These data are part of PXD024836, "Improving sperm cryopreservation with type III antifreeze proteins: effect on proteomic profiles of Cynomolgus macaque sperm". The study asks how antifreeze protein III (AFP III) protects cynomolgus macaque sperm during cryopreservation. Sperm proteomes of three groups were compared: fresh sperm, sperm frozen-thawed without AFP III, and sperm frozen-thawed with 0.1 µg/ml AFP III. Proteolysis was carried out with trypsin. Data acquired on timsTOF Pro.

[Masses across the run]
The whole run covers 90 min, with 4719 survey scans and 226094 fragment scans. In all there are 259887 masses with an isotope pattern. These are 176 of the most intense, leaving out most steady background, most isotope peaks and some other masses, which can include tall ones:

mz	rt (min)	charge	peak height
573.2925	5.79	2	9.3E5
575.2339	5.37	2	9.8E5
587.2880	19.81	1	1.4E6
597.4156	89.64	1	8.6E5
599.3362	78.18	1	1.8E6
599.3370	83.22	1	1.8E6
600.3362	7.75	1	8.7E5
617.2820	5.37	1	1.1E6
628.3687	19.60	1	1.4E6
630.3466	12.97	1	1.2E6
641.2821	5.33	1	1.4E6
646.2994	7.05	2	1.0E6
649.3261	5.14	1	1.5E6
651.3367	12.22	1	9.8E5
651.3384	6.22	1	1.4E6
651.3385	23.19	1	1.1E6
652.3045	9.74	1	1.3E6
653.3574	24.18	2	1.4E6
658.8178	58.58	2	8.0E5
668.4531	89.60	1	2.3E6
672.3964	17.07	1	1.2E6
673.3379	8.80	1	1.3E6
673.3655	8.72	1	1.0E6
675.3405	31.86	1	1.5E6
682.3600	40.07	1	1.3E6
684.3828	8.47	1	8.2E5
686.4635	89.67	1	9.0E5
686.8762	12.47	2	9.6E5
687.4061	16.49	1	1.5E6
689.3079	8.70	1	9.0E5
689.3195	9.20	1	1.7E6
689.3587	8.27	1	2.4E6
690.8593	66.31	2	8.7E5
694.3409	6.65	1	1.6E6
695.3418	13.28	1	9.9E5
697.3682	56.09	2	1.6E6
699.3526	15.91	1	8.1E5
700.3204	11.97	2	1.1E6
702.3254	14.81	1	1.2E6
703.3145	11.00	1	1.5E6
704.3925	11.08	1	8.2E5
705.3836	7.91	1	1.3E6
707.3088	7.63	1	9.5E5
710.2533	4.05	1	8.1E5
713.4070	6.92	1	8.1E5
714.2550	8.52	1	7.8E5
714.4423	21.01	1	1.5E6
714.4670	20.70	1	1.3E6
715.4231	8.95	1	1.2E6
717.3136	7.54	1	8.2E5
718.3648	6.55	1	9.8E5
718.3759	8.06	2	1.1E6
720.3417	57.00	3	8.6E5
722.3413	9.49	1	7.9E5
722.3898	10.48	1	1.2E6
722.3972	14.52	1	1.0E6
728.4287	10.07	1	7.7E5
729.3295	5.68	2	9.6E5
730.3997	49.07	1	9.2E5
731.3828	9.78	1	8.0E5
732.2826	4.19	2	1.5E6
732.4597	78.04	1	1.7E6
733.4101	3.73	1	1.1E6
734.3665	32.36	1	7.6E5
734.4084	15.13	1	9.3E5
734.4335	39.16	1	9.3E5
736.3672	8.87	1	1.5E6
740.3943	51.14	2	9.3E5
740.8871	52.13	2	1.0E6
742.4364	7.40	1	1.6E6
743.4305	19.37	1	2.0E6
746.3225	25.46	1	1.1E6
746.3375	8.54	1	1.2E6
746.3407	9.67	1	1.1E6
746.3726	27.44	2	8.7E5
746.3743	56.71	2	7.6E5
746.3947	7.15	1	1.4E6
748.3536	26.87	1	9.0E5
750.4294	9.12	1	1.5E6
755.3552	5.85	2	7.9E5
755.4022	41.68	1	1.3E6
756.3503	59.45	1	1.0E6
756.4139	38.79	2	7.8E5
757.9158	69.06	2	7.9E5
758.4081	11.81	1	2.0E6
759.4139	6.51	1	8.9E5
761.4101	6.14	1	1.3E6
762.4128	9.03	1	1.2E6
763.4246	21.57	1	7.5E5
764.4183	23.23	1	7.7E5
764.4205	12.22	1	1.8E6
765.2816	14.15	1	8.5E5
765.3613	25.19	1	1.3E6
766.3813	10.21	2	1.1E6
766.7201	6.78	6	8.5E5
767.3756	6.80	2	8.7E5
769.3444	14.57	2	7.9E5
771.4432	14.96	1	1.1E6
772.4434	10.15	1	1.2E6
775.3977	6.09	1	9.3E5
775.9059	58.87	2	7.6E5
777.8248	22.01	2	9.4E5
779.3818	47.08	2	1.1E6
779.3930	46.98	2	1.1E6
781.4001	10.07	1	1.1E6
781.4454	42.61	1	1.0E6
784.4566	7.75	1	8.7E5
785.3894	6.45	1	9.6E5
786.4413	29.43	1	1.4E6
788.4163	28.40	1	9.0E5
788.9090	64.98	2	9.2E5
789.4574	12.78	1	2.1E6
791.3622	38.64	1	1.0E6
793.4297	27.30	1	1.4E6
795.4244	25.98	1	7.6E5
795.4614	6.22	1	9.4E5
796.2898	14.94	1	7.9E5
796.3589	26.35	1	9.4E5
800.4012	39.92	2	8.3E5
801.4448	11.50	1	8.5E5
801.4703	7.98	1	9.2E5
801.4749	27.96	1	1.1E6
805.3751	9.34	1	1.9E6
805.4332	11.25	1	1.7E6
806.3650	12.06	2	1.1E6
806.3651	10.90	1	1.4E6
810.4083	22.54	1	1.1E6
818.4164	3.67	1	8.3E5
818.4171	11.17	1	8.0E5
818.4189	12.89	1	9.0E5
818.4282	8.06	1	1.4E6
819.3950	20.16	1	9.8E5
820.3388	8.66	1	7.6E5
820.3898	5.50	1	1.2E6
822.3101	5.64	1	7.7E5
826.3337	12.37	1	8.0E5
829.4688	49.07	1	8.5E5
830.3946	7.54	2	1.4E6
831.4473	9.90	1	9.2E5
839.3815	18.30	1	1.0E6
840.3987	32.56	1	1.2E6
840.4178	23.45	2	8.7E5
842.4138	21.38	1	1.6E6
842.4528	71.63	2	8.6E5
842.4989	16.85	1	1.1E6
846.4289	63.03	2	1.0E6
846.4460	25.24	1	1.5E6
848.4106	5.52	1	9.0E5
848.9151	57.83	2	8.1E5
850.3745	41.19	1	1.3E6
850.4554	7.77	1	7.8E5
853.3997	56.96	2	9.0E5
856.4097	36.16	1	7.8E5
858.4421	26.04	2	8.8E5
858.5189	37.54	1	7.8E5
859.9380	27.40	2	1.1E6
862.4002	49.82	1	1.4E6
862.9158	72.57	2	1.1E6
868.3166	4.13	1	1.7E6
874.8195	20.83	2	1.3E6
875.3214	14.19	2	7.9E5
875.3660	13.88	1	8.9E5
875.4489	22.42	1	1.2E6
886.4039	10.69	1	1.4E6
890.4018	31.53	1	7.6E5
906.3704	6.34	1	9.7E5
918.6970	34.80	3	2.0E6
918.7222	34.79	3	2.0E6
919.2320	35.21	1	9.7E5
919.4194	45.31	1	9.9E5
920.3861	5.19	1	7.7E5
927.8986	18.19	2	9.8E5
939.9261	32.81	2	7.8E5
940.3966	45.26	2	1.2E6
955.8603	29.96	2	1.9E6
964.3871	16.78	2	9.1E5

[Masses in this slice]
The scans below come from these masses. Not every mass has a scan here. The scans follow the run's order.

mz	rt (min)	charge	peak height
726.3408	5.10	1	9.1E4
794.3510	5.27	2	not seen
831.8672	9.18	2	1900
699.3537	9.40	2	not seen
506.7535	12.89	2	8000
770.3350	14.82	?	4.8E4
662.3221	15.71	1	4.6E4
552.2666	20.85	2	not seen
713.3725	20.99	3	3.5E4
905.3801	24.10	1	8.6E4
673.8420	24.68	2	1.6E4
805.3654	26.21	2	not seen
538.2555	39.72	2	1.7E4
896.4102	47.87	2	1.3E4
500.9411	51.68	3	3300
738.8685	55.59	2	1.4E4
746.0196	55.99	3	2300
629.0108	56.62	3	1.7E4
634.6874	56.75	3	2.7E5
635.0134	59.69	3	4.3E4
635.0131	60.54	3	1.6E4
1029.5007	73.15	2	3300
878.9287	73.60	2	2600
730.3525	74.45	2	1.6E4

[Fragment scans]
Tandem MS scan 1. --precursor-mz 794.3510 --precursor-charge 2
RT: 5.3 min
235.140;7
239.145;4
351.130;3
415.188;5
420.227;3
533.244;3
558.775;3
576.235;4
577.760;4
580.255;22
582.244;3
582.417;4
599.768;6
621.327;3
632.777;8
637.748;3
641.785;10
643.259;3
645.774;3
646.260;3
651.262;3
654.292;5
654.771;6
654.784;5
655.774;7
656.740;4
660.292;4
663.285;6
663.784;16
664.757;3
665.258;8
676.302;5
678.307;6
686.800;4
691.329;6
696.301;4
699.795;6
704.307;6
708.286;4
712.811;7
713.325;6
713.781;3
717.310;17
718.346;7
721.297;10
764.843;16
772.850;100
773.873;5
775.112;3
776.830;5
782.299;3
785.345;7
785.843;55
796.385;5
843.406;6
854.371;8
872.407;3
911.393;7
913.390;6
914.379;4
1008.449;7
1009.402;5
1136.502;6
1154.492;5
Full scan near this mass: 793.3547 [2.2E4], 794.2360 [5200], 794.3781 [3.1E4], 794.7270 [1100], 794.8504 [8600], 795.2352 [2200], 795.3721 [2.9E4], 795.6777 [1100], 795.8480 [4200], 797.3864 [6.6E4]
What it could be:
1. [Carbamyl]-YVQKDGHHC[Carbamidomethyl]C[Carbamidomethyl]LK (0.85)
Peak labels: 420.227 = y3; 580.255 = y4; 717.310 = y5; 854.371 = y6; 911.393 = y7; 1154.492 = y9; 577.760 = y9^2+; 641.785 = y10^2+; 691.329 = y11^2+; 1008.449 = b8; 664.757 = b10^2+; 721.297 = b11^2+; 1009.402 = y8-NH3; 1136.502 = y9-H2O; 632.777 = y10-H2O^2+; 660.292 = b5-NH3; 576.235 = b9-NH3^2+; 655.774 = b10-H2O^2+; 785.345 = precursor-H2O^2+; 785.843 = precursor-NH3^2+

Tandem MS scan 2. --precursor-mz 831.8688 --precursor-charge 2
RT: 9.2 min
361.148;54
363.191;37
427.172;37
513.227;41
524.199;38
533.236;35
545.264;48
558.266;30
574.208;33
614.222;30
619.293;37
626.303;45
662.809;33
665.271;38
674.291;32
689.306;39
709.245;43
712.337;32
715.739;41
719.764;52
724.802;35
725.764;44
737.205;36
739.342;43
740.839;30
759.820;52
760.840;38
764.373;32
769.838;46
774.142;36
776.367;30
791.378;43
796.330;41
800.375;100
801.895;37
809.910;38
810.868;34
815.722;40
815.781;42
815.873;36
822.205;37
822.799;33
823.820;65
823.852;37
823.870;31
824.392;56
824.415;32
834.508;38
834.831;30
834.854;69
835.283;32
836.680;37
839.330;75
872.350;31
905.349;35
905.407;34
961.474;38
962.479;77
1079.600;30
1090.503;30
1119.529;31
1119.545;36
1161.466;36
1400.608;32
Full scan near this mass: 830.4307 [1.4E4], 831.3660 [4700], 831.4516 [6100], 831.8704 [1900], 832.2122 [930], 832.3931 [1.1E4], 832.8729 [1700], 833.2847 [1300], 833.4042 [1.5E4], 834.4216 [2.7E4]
What it could be:
1. [Glu->pyro-Glu]-EVESM[Oxidation]GAHLNAYSTR (0.30)
Peak labels: 363.191 = y3; 824.415 = y7; 961.474 = y8; 545.264 = y10^2+; 776.367 = y14^2+; 427.172 = b4; 574.208 = b5; 839.330 = b8

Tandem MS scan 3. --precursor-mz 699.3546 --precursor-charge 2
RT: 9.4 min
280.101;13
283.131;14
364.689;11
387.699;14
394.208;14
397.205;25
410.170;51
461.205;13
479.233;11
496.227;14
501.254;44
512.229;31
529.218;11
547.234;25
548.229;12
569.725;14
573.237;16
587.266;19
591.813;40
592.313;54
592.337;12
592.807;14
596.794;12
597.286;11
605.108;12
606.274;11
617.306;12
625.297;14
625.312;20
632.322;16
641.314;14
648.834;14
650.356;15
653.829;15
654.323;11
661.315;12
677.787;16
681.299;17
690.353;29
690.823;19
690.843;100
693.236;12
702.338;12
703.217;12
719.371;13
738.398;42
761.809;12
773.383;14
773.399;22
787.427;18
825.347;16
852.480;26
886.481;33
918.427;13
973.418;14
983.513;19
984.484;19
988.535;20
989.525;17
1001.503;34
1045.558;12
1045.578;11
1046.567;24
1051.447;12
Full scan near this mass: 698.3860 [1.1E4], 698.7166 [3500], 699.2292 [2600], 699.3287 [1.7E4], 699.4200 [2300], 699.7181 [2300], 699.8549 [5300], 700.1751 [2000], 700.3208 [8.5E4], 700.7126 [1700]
What it could be:
1. TNHGHILLDYSK (0.99)
Peak labels: 397.205 = y3; 512.229 = y4; 625.312 = y5; 738.398 = y6; 988.535 = y8; 1045.558 = y9; 591.813 = y10^2+; 648.834 = y11^2+; 410.170 = b4; 547.234 = b5; 773.399 = b7; 886.481 = b8; 1001.503 = b9; 501.254 = b9^2+; 529.218 = b5-H2O; 983.513 = b9-H2O; 984.484 = b9-NH3; 617.306 = b11-H2O^2+; 690.353 = precursor-H2O^2+; 690.843 = precursor-NH3^2+; 592.313 = y10^2+ M+1

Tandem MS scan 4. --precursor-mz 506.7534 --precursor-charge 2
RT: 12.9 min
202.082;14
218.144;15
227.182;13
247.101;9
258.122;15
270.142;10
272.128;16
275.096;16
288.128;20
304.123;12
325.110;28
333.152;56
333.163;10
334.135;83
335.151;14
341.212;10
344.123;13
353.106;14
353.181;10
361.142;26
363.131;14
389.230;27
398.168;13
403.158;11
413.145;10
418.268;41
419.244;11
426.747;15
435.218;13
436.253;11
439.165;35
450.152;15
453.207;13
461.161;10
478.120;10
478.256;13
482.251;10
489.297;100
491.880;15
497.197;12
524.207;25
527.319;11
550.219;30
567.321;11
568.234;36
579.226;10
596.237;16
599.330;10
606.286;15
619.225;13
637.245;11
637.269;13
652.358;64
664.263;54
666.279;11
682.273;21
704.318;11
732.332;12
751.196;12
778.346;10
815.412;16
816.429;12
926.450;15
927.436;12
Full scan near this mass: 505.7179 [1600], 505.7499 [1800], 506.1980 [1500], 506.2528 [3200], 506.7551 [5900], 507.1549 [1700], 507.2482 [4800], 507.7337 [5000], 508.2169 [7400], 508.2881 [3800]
What it could be:
1. NT[Dehydrated]YYASIAK (0.90)
Peak labels: 218.144 = y2; 489.297 = y5; 652.358 = y6; 815.412 = y7; 361.142 = b3; 524.207 = b4; 682.273 = b6; 344.123 = b3-NH3; 664.263 = b6-H2O; 333.152 = a3; 398.168 = int YYA; 435.218 = int YASI

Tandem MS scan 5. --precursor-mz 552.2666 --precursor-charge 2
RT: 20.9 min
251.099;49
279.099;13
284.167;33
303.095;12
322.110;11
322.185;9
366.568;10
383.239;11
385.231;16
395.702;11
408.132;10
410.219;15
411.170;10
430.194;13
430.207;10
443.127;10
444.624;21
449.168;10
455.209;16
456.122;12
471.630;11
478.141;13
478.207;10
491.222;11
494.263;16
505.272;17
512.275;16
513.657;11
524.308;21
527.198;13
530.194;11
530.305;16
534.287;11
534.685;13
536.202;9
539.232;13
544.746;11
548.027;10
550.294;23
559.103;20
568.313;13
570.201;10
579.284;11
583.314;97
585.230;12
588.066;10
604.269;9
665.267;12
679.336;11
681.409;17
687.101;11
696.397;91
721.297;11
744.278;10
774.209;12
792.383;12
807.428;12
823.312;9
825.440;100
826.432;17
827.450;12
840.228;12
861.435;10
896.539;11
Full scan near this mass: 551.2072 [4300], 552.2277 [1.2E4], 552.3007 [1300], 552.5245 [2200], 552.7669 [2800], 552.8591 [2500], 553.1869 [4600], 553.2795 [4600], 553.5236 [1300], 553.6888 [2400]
What it could be:
1. DYELAEVHK (0.99)
Peak labels: 284.167 = y2; 383.239 = y3; 512.275 = y4; 583.314 = y5; 696.397 = y6; 825.440 = y7; 279.099 = b2; 408.132 = b3; 721.297 = b6; 494.263 = y4-H2O; 807.428 = y7-H2O; 251.099 = a2

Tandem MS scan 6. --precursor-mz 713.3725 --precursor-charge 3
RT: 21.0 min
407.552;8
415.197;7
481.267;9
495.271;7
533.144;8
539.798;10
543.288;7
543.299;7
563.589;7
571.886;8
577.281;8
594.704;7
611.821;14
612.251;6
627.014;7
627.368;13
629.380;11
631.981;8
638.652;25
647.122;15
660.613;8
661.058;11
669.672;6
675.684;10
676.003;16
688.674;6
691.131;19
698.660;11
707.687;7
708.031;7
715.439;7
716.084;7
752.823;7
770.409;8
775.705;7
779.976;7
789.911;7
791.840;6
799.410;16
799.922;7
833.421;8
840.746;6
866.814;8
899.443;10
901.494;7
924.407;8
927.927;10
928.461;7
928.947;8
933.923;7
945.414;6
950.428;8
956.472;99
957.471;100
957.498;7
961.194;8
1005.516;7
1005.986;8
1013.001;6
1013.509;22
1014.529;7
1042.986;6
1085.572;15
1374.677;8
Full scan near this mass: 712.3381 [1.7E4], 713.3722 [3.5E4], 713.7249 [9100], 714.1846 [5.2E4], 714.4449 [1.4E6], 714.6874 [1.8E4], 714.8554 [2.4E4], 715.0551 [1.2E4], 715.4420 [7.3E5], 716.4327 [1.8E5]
What it could be:
1. LLGGNSQFVHPSHHPEIIR (0.90)
Peak labels: 627.368 = y5; 901.494 = y7; 1085.572 = y9; 543.299 = y9^2+; 611.821 = y10^2+; 899.443 = y15^2+; 956.472 = y17^2+; 1013.001 = y18^2+; 675.684 = y18^3+; 1374.677 = b13; 789.911 = y13-H2O^2+; 833.421 = y14-H2O^2+; 799.410 = b8-H2O

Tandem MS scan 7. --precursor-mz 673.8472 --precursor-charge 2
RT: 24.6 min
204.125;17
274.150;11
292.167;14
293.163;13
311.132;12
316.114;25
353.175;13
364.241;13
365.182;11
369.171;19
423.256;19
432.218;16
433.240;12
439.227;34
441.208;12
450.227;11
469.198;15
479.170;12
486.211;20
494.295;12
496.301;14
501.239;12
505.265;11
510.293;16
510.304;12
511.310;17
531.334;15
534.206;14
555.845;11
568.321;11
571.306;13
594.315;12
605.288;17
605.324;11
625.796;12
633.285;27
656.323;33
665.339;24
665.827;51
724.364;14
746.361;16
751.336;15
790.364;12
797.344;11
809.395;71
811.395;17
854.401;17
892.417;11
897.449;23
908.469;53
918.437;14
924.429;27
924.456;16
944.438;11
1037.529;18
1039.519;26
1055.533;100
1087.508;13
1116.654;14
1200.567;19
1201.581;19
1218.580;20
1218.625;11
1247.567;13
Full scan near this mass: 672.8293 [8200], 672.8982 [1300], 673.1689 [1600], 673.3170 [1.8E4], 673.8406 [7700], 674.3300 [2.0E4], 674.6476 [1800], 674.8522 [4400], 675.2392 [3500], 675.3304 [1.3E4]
What it could be:
1. KYFVGEEALYK (0.99)
Peak labels: 423.256 = y3; 494.295 = y4; 809.395 = y7; 908.469 = y8; 1055.533 = y9; 1218.625 = y10; 292.167 = b2; 439.227 = b3; 724.364 = b6; 924.456 = b8; 1037.529 = b9; 605.324 = y5-H2O; 1201.581 = y10-NH3; 274.150 = b2-H2O; 665.339 = precursor-NH3^2+; 316.114 = int GEE

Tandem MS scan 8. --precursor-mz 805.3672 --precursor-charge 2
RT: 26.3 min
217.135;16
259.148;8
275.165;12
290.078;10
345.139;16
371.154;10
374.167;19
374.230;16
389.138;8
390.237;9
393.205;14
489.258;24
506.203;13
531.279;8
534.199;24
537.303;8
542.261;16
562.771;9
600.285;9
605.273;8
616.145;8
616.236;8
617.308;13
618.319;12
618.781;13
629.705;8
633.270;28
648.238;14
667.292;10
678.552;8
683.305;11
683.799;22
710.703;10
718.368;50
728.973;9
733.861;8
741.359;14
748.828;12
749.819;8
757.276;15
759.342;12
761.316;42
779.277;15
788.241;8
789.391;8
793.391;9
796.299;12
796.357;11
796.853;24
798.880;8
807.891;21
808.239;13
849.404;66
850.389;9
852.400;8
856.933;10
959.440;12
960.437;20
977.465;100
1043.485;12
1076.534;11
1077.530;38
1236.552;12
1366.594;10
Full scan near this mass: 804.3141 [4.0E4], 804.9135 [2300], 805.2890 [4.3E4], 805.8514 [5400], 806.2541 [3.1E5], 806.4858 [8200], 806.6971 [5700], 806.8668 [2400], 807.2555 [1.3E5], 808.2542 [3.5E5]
What it could be:
1. LMEC[Carbamidomethyl]VQMTQDVQK (0.99)
Peak labels: 275.165 = y2; 374.230 = y3; 489.258 = y4; 617.308 = y5; 718.368 = y6; 849.404 = y7; 977.465 = y8; 1076.534 = y9; 1236.552 = y10; 618.781 = y10^2+; 683.305 = y11^2+; 748.828 = y12^2+; 374.167 = b3; 534.199 = b4; 633.270 = b5; 761.316 = b6; 600.285 = y5-NH3; 959.440 = y8-H2O; 960.437 = y8-NH3; 217.135 = a2; 506.203 = a4; 605.273 = a5; 796.357 = precursor-H2O^2+; 796.853 = precursor-NH3^2+; 290.078 = int EC[Carbamidomethyl]; 345.139 = int TQD

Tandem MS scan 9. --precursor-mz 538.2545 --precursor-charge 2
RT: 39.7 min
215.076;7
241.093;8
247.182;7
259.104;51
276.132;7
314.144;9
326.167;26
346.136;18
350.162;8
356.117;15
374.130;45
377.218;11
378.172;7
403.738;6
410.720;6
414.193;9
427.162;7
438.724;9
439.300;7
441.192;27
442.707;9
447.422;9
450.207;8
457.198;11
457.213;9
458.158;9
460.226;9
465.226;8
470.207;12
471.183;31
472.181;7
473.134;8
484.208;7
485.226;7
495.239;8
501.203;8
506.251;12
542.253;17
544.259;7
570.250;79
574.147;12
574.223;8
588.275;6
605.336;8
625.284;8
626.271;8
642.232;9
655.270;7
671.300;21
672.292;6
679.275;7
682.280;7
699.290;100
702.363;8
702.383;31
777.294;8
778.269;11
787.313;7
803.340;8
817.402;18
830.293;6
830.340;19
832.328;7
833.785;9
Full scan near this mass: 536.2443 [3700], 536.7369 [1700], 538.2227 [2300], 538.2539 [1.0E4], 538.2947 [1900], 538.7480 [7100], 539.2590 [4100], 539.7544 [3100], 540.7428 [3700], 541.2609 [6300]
What it could be:
1. M[Oxidation]PEPVTVTW (0.95)
Peak labels: 506.251 = y4; 605.336 = y5; 702.383 = y6; 374.130 = b3; 471.183 = b4; 570.250 = b5; 671.300 = b6; 356.117 = b3-H2O; 346.136 = a3; 326.167 = int EPV

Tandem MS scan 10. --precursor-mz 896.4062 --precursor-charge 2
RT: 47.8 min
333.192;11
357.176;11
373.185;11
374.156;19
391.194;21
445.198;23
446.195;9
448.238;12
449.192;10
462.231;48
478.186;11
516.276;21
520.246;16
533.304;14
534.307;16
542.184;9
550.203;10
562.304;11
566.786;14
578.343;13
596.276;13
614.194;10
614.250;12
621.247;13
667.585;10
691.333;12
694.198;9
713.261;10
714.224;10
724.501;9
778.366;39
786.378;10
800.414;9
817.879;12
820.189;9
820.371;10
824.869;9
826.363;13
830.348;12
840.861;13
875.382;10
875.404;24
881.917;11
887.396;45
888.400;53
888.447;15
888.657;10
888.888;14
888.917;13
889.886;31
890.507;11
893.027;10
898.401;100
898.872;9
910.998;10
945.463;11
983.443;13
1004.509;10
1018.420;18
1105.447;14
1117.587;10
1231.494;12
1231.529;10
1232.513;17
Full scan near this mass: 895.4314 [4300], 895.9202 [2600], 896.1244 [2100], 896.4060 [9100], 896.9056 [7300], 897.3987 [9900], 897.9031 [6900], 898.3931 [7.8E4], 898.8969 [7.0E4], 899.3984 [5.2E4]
What it could be: unknown

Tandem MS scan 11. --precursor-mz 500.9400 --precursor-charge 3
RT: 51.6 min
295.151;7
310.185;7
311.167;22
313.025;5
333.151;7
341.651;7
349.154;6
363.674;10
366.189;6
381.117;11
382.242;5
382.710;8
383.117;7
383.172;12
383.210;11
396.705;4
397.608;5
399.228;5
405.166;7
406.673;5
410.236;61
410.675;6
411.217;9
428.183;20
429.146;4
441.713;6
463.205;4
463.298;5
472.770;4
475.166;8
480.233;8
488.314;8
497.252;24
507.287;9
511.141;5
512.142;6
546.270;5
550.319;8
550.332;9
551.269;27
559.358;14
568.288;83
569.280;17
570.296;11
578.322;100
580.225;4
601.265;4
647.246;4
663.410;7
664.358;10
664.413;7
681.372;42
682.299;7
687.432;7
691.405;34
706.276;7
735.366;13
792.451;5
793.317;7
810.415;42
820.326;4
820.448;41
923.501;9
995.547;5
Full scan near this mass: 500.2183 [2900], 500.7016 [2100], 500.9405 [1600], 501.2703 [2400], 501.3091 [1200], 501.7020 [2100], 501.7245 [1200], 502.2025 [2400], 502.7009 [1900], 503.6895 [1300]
What it could be: unknown

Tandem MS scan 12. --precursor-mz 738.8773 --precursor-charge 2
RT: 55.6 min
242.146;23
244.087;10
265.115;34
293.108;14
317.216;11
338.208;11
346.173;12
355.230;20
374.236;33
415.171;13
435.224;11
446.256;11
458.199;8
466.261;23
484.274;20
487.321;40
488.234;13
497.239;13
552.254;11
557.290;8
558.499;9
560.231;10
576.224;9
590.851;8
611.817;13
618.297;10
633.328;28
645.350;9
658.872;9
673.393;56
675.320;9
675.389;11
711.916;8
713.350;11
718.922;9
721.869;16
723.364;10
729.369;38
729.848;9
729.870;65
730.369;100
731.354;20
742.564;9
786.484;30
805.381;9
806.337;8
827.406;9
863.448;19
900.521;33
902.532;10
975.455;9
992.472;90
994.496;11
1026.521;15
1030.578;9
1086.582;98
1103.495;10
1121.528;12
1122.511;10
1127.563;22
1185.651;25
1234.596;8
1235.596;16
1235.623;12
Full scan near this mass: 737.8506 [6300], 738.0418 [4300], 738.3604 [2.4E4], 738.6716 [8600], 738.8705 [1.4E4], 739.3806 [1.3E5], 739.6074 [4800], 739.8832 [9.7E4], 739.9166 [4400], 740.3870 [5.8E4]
What it could be: no reliable match

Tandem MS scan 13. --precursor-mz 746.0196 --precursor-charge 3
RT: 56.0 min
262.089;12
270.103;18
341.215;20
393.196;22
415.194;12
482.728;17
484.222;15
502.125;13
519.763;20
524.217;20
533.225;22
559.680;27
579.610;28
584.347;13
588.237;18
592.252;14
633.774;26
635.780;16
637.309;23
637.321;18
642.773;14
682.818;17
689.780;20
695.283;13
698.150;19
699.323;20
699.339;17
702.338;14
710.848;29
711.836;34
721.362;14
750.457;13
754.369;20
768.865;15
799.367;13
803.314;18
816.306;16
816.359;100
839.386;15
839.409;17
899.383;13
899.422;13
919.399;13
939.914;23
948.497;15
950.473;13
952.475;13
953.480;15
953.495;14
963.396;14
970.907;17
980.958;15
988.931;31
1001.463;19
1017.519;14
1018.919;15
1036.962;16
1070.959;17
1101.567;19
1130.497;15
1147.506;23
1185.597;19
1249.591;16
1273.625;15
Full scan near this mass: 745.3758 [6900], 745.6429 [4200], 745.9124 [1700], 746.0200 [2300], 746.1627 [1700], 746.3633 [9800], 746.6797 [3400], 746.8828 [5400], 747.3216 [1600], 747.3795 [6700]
What it could be:
1. RGQMDLDFPSHLMSMETLK (0.90)
Peak labels: 839.409 = y7; 952.475 = y8; 1273.625 = y11; 637.321 = y11^2+; 710.848 = y12^2+; 816.359 = b7; 1147.506 = b10; 699.339 = b12^2+; 988.931 = b17^2+; 702.338 = y12-NH3^2+; 1130.497 = b10-NH3; 633.774 = b11-H2O^2+; 799.367 = b14-H2O^2+; 1036.962 = b18-NH3^2+; 953.480 = y8 M+1

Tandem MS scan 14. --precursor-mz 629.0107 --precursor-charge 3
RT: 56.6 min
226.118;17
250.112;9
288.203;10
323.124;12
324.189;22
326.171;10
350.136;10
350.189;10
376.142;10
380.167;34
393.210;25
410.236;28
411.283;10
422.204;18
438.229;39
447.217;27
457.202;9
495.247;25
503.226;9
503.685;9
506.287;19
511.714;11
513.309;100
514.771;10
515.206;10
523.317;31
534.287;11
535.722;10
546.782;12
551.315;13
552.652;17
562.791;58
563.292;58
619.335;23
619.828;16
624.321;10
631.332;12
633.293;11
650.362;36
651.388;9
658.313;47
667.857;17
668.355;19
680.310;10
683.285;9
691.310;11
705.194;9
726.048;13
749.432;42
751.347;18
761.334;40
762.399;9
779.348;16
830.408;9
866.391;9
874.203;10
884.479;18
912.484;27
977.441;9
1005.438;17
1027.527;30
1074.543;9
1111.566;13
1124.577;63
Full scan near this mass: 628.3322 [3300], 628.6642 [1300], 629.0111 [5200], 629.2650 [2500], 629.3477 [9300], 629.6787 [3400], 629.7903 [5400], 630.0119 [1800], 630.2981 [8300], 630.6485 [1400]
What it could be:
1. LLN[Ammonia-loss]NLPLPDYVHPQLR (0.55)
2. LLNN[Ammonia-loss]LPLPDYVHPQLR (0.15)
Too few site-determining ions to place the modification firmly.
Peak labels (first sequence): 288.203 = y2; 513.309 = y4; 650.362 = y5; 749.432 = y6; 912.484 = y7; 1027.527 = y8; 1124.577 = y9; 562.791 = y9^2+; 619.335 = y10^2+; 667.857 = y11^2+; 324.189 = b3; 438.229 = b4; 551.315 = b5; 534.287 = b5-NH3; 631.332 = b6-NH3; 410.236 = a4; 523.317 = a5; 326.171 = int LPD; 563.292 = y9^2+ M+1; 668.355 = y11^2+ M+1

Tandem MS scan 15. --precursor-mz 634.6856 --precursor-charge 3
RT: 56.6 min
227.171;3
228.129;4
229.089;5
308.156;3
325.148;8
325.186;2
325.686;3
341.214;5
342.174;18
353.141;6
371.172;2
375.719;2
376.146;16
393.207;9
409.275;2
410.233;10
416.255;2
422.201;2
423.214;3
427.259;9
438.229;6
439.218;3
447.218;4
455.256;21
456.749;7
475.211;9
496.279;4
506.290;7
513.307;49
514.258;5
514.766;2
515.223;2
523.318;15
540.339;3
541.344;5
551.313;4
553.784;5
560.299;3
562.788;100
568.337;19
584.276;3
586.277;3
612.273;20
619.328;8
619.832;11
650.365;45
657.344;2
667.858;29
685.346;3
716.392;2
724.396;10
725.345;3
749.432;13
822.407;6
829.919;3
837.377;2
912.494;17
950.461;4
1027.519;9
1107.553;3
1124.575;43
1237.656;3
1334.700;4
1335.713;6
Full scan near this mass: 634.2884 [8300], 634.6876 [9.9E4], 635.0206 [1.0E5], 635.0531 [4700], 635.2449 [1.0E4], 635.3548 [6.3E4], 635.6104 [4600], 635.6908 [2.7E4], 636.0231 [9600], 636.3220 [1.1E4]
What it could be:
1. LLNNLPLPDYVHPQLR (0.99)
Peak labels: 416.255 = y3; 513.307 = y4; 650.365 = y5; 325.686 = y5^2+; 749.432 = y6; 912.494 = y7; 456.749 = y7^2+; 1027.519 = y8; 514.258 = y8^2+; 1124.575 = y9; 562.788 = y9^2+; 1237.656 = y10; 619.328 = y10^2+; 1334.700 = y11; 667.858 = y11^2+; 724.396 = y12^2+; 227.171 = b2; 341.214 = b3; 455.256 = b4; 568.337 = b5; 496.279 = y4-NH3; 1107.553 = y9-NH3; 553.784 = y9-H2O^2+; 829.919 = y14-NH3^2+; 438.229 = b4-NH3; 551.313 = b5-NH3; 427.259 = a4; 540.339 = a5; 228.129 = int LN; 229.089 = int NN; 342.174 = int LNN; 376.146 = int PDY; 475.211 = int PDYV; 586.277 = int PLPDY; 612.273 = int PDYVH; 685.346 = int PLPDYV; 619.832 = y10^2+ M+1; 1335.713 = y11 M+1

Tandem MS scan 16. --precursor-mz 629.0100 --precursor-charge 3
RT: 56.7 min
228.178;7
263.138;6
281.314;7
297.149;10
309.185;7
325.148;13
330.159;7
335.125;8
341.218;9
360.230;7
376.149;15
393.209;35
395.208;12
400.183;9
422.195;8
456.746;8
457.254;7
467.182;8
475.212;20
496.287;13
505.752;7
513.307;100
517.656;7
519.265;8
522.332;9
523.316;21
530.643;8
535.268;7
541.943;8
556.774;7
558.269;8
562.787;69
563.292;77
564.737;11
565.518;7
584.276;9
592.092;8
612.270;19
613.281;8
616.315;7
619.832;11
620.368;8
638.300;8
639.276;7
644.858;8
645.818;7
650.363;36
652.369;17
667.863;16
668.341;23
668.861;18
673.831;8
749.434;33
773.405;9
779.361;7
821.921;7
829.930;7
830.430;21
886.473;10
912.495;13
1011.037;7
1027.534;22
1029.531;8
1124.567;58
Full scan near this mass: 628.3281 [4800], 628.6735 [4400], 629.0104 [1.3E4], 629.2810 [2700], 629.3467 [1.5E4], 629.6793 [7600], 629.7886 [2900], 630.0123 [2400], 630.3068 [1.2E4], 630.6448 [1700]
Against scan 15, this peptide measures about 17.03 Da lighter. Shared peaks include scan 15's y5, y6, y7, y7^2+, y8, y9, y9^2+ and y11^2+.
What it could be:
1. LLNN[Ammonia-loss]LPLPDYVHPQLR (0.50)
2. LLN[Ammonia-loss]NLPLPDYVHPQLR (0.20)
Too few site-determining ions to place the modification firmly.
Peak labels (first sequence): 513.307 = y4; 650.363 = y5; 749.434 = y6; 912.495 = y7; 456.746 = y7^2+; 1027.534 = y8; 1124.567 = y9; 562.787 = y9^2+; 667.863 = y11^2+; 829.930 = y14^2+; 886.473 = y15^2+; 341.218 = b3; 496.287 = y4-NH3; 505.752 = y8-NH3^2+; 325.148 = int LNN[Ammonia-loss]; 376.149 = int PDY; 475.212 = int PDYV; 612.270 = int PDYVH; 563.292 = y9^2+ M+1

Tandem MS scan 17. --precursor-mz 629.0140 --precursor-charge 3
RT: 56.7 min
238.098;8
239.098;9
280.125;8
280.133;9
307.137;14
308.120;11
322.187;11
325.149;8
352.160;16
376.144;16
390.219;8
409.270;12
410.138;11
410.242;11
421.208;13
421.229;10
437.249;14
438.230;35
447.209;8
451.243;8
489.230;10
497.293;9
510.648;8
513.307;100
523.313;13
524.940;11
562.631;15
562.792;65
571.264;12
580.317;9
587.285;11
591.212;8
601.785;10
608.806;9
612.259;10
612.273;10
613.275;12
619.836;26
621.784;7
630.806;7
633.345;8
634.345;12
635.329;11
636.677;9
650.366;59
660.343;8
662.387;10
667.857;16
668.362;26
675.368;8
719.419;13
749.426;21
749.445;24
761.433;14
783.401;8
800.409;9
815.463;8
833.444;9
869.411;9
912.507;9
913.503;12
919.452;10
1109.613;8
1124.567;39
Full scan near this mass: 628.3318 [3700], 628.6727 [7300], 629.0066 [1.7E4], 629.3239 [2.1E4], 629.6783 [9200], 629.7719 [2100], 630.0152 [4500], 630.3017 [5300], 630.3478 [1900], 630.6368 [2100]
What it could be:
1. LLN[Ammonia-loss]NLPLPDYVHPQLR (0.20)
2. LLNN[Ammonia-loss]LPLPDYVHPQLR (0.20)
Too few site-determining ions to place the modification firmly.
Peak labels (first sequence): 513.307 = y4; 650.366 = y5; 749.445 = y6; 912.507 = y7; 1124.567 = y9; 562.792 = y9^2+; 667.857 = y11^2+; 438.230 = b4; 761.433 = b7; 633.345 = y5-NH3; 421.208 = b4-NH3; 325.149 = int LN[Ammonia-loss]N; 376.144 = int PDY; 489.230 = int LPDY; 612.273 = int PDYVH; 668.362 = y11^2+ M+1

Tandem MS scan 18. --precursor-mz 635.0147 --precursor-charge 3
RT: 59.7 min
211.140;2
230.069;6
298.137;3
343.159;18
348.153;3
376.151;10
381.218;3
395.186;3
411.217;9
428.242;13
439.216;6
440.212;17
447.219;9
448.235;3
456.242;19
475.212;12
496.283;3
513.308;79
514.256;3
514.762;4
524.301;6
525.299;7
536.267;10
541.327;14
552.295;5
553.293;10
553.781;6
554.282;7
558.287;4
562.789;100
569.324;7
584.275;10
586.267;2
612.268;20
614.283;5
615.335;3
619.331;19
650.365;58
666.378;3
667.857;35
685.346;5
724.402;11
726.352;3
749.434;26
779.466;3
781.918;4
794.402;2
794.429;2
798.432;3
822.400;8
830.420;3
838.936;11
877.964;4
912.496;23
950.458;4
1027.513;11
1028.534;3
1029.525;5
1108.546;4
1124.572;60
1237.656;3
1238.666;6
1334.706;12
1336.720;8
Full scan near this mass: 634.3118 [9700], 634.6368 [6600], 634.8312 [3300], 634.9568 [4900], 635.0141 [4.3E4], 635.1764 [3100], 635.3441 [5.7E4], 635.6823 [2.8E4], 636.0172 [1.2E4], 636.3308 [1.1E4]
Against scan 15, the neutral mass is about 0.99 Da heavier. Recurring here: that scan's y8, y9, y9^2+, y10, y10^2+, y11, y11^2+ and y12^2+. Shifted by that mass: that scan's b4 to 456.242, b5 to 569.324.
What it could be:
1. LLNN[Deamidated]LPLPDYVHPQLR (0.65)
2. LLN[Deamidated]NLPLPDYVHPQLR (0.35)
Too few site-determining ions to place the modification firmly.
Peak labels (first sequence): 513.308 = y4; 650.365 = y5; 749.434 = y6; 912.496 = y7; 1027.513 = y8; 1124.572 = y9; 562.789 = y9^2+; 1237.656 = y10; 619.331 = y10^2+; 1334.706 = y11; 667.857 = y11^2+; 724.402 = y12^2+; 781.918 = y13^2+; 838.936 = y14^2+; 456.242 = b4; 569.324 = b5; 666.378 = b6; 779.466 = b7; 496.283 = y4-NH3; 448.235 = y7-NH3^2+; 553.781 = y9-H2O^2+; 554.282 = y9-NH3^2+; 830.420 = y14-NH3^2+; 439.216 = b4-NH3; 552.295 = b5-NH3; 428.242 = a4; 541.327 = a5; 211.140 = int LP; 343.159 = int LNN[Deamidated]; 440.212 = int NN[Deamidated]LP; 475.212 = int PDYV; 612.268 = int PDYVH; 685.346 = int PLPDYV

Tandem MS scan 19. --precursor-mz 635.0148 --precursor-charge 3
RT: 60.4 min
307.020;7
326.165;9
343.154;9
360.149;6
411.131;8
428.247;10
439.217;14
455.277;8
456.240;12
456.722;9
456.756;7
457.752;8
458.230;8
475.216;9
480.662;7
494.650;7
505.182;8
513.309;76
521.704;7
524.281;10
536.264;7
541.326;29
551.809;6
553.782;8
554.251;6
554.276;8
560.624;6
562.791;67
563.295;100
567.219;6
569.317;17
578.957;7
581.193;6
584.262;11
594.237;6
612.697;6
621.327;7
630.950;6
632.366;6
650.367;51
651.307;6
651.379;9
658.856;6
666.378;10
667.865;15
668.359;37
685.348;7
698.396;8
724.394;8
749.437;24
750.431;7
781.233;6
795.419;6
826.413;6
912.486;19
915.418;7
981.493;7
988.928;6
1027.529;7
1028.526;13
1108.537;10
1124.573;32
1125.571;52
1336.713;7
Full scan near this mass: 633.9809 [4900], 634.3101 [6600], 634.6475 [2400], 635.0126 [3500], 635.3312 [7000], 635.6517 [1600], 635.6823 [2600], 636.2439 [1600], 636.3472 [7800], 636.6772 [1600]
Compared with scan 15, the neutral mass is about 0.99 Da heavier. Recurring here: scan 15's y6, y7, y7^2+, y8, y9, y9^2+, y11^2+ and y12^2+. Moved by the same mass: that scan's b4 to 456.240, b5 to 569.317.
What it could be:
1. LLN[Deamidated]NLPLPDYVHPQLR (0.50)
2. LLNN[Deamidated]LPLPDYVHPQLR (0.45)
Too few site-determining ions to place the modification firmly.
Peak labels (first sequence): 513.309 = y4; 650.367 = y5; 749.437 = y6; 912.486 = y7; 456.756 = y7^2+; 1027.529 = y8; 1124.573 = y9; 562.791 = y9^2+; 667.865 = y11^2+; 724.394 = y12^2+; 456.240 = b4; 569.317 = b5; 666.378 = b6; 553.782 = y9-H2O^2+; 554.276 = y9-NH3^2+; 658.856 = y11-H2O^2+; 439.217 = b4-NH3; 428.247 = a4; 541.326 = a5; 475.216 = int PDYV; 685.348 = int PLPDYV

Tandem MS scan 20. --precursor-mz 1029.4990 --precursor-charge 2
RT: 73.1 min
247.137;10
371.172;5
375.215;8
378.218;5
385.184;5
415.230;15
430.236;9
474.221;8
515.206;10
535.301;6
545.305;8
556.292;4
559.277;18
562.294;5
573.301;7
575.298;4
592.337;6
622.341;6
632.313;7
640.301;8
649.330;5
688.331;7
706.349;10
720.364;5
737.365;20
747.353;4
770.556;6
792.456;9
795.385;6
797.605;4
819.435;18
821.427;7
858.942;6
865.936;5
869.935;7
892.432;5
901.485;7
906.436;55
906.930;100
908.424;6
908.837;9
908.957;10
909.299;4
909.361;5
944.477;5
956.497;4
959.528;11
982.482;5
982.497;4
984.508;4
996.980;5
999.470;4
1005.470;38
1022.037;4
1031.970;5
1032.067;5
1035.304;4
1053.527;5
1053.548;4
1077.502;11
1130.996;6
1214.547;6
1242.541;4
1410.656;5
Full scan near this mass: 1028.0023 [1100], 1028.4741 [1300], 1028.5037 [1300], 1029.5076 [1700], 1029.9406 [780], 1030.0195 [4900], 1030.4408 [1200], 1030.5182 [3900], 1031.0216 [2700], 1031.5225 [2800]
What it could be:
1. FVPAFSGLYAPYWEPSAR (0.99)
Peak labels: 430.236 = y4; 559.277 = y5; 908.424 = y7; 1005.470 = y8; 906.436 = y16^2+; 415.230 = b4; 562.294 = b5; 649.330 = b6; 706.349 = b7; 819.435 = b8; 982.497 = b9; 1053.548 = b10; 688.331 = b7-H2O; 573.301 = int PAFSGL; 906.930 = y16^2+ M+1

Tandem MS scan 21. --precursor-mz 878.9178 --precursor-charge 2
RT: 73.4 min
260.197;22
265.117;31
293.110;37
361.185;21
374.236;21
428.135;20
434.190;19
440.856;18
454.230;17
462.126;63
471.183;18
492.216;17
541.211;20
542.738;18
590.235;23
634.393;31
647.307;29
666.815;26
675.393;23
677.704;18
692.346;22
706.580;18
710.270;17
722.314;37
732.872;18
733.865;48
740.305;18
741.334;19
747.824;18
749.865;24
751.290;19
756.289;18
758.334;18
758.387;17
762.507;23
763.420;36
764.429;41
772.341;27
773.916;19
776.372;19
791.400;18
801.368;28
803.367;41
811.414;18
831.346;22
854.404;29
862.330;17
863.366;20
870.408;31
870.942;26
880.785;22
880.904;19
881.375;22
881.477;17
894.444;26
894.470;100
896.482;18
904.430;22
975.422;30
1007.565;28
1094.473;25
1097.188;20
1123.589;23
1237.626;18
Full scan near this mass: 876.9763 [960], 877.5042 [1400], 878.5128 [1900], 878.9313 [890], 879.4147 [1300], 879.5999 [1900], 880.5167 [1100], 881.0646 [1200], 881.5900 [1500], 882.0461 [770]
What it could be:
1. YEIDNDLMEFNILK (0.90)
Peak labels: 260.197 = y2; 634.393 = y5; 763.420 = y6; 894.470 = y7; 1007.565 = y8; 732.872 = y12^2+; 293.110 = b2; 863.366 = b7; 265.117 = a2; 870.408 = precursor-NH3^2+

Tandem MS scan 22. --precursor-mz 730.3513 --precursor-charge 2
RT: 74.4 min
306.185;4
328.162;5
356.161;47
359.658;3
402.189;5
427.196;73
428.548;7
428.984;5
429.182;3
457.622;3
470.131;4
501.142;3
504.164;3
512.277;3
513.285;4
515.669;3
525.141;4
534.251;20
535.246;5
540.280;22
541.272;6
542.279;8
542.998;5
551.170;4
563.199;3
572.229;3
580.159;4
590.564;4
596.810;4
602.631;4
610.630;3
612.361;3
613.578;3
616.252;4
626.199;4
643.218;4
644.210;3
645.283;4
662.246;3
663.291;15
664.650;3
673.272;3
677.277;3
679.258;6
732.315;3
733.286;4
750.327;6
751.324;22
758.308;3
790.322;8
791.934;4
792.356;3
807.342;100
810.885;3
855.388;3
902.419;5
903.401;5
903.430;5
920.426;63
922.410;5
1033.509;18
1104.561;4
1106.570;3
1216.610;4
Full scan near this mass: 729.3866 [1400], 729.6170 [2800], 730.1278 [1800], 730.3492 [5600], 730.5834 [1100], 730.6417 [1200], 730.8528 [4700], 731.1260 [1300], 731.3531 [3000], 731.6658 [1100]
What it could be:
1. C[Pyro-carbamidomethyl]LVALLGSENDGTK (0.70)
Peak labels: 534.251 = y5; 663.291 = y6; 750.327 = y7; 807.342 = y8; 920.426 = y9; 1033.509 = y10; 356.161 = b3; 427.196 = b4; 540.280 = b5; 645.283 = y6-H2O; 732.315 = y7-H2O; 733.286 = y7-NH3; 790.322 = y8-NH3; 902.419 = y9-H2O; 903.401 = y9-NH3; 328.162 = a3; 903.430 = y9-H2O M+1

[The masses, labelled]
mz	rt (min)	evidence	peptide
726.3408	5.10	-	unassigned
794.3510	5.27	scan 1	[Carbamyl]-YVQKDGHHC[Carbamidomethyl]C[Carbamidomethyl]LK
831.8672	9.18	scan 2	[Glu->pyro-Glu]-EVESM[Oxidation]GAHLNAYSTR (only a guess)
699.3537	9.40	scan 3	TNHGHILLDYSK
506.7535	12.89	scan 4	NT[Dehydrated]YYASIAK
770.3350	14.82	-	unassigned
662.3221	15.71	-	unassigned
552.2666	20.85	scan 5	DYELAEVHK
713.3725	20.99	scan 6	LLGGNSQFVHPSHHPEIIR
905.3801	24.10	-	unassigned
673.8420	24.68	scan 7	KYFVGEEALYK
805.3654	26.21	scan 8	LMEC[Carbamidomethyl]VQMTQDVQK
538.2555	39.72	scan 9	M[Oxidation]PEPVTVTW
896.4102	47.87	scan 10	unassigned
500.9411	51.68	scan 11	unassigned
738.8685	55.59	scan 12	unassigned
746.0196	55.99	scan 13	RGQMDLDFPSHLMSMETLK
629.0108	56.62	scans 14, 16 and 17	LLN[Ammonia-loss]NLPLPDYVHPQLR (uncertain)
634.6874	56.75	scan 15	LLNNLPLPDYVHPQLR
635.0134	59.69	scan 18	LLNN[Deamidated]LPLPDYVHPQLR (site uncertain)
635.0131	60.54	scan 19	LLN[Deamidated]NLPLPDYVHPQLR (site uncertain)
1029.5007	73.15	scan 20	FVPAFSGLYAPYWEPSAR
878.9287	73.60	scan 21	YEIDNDLMEFNILK
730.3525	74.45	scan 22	C[Pyro-carbamidomethyl]LVALLGSENDGTK (uncertain)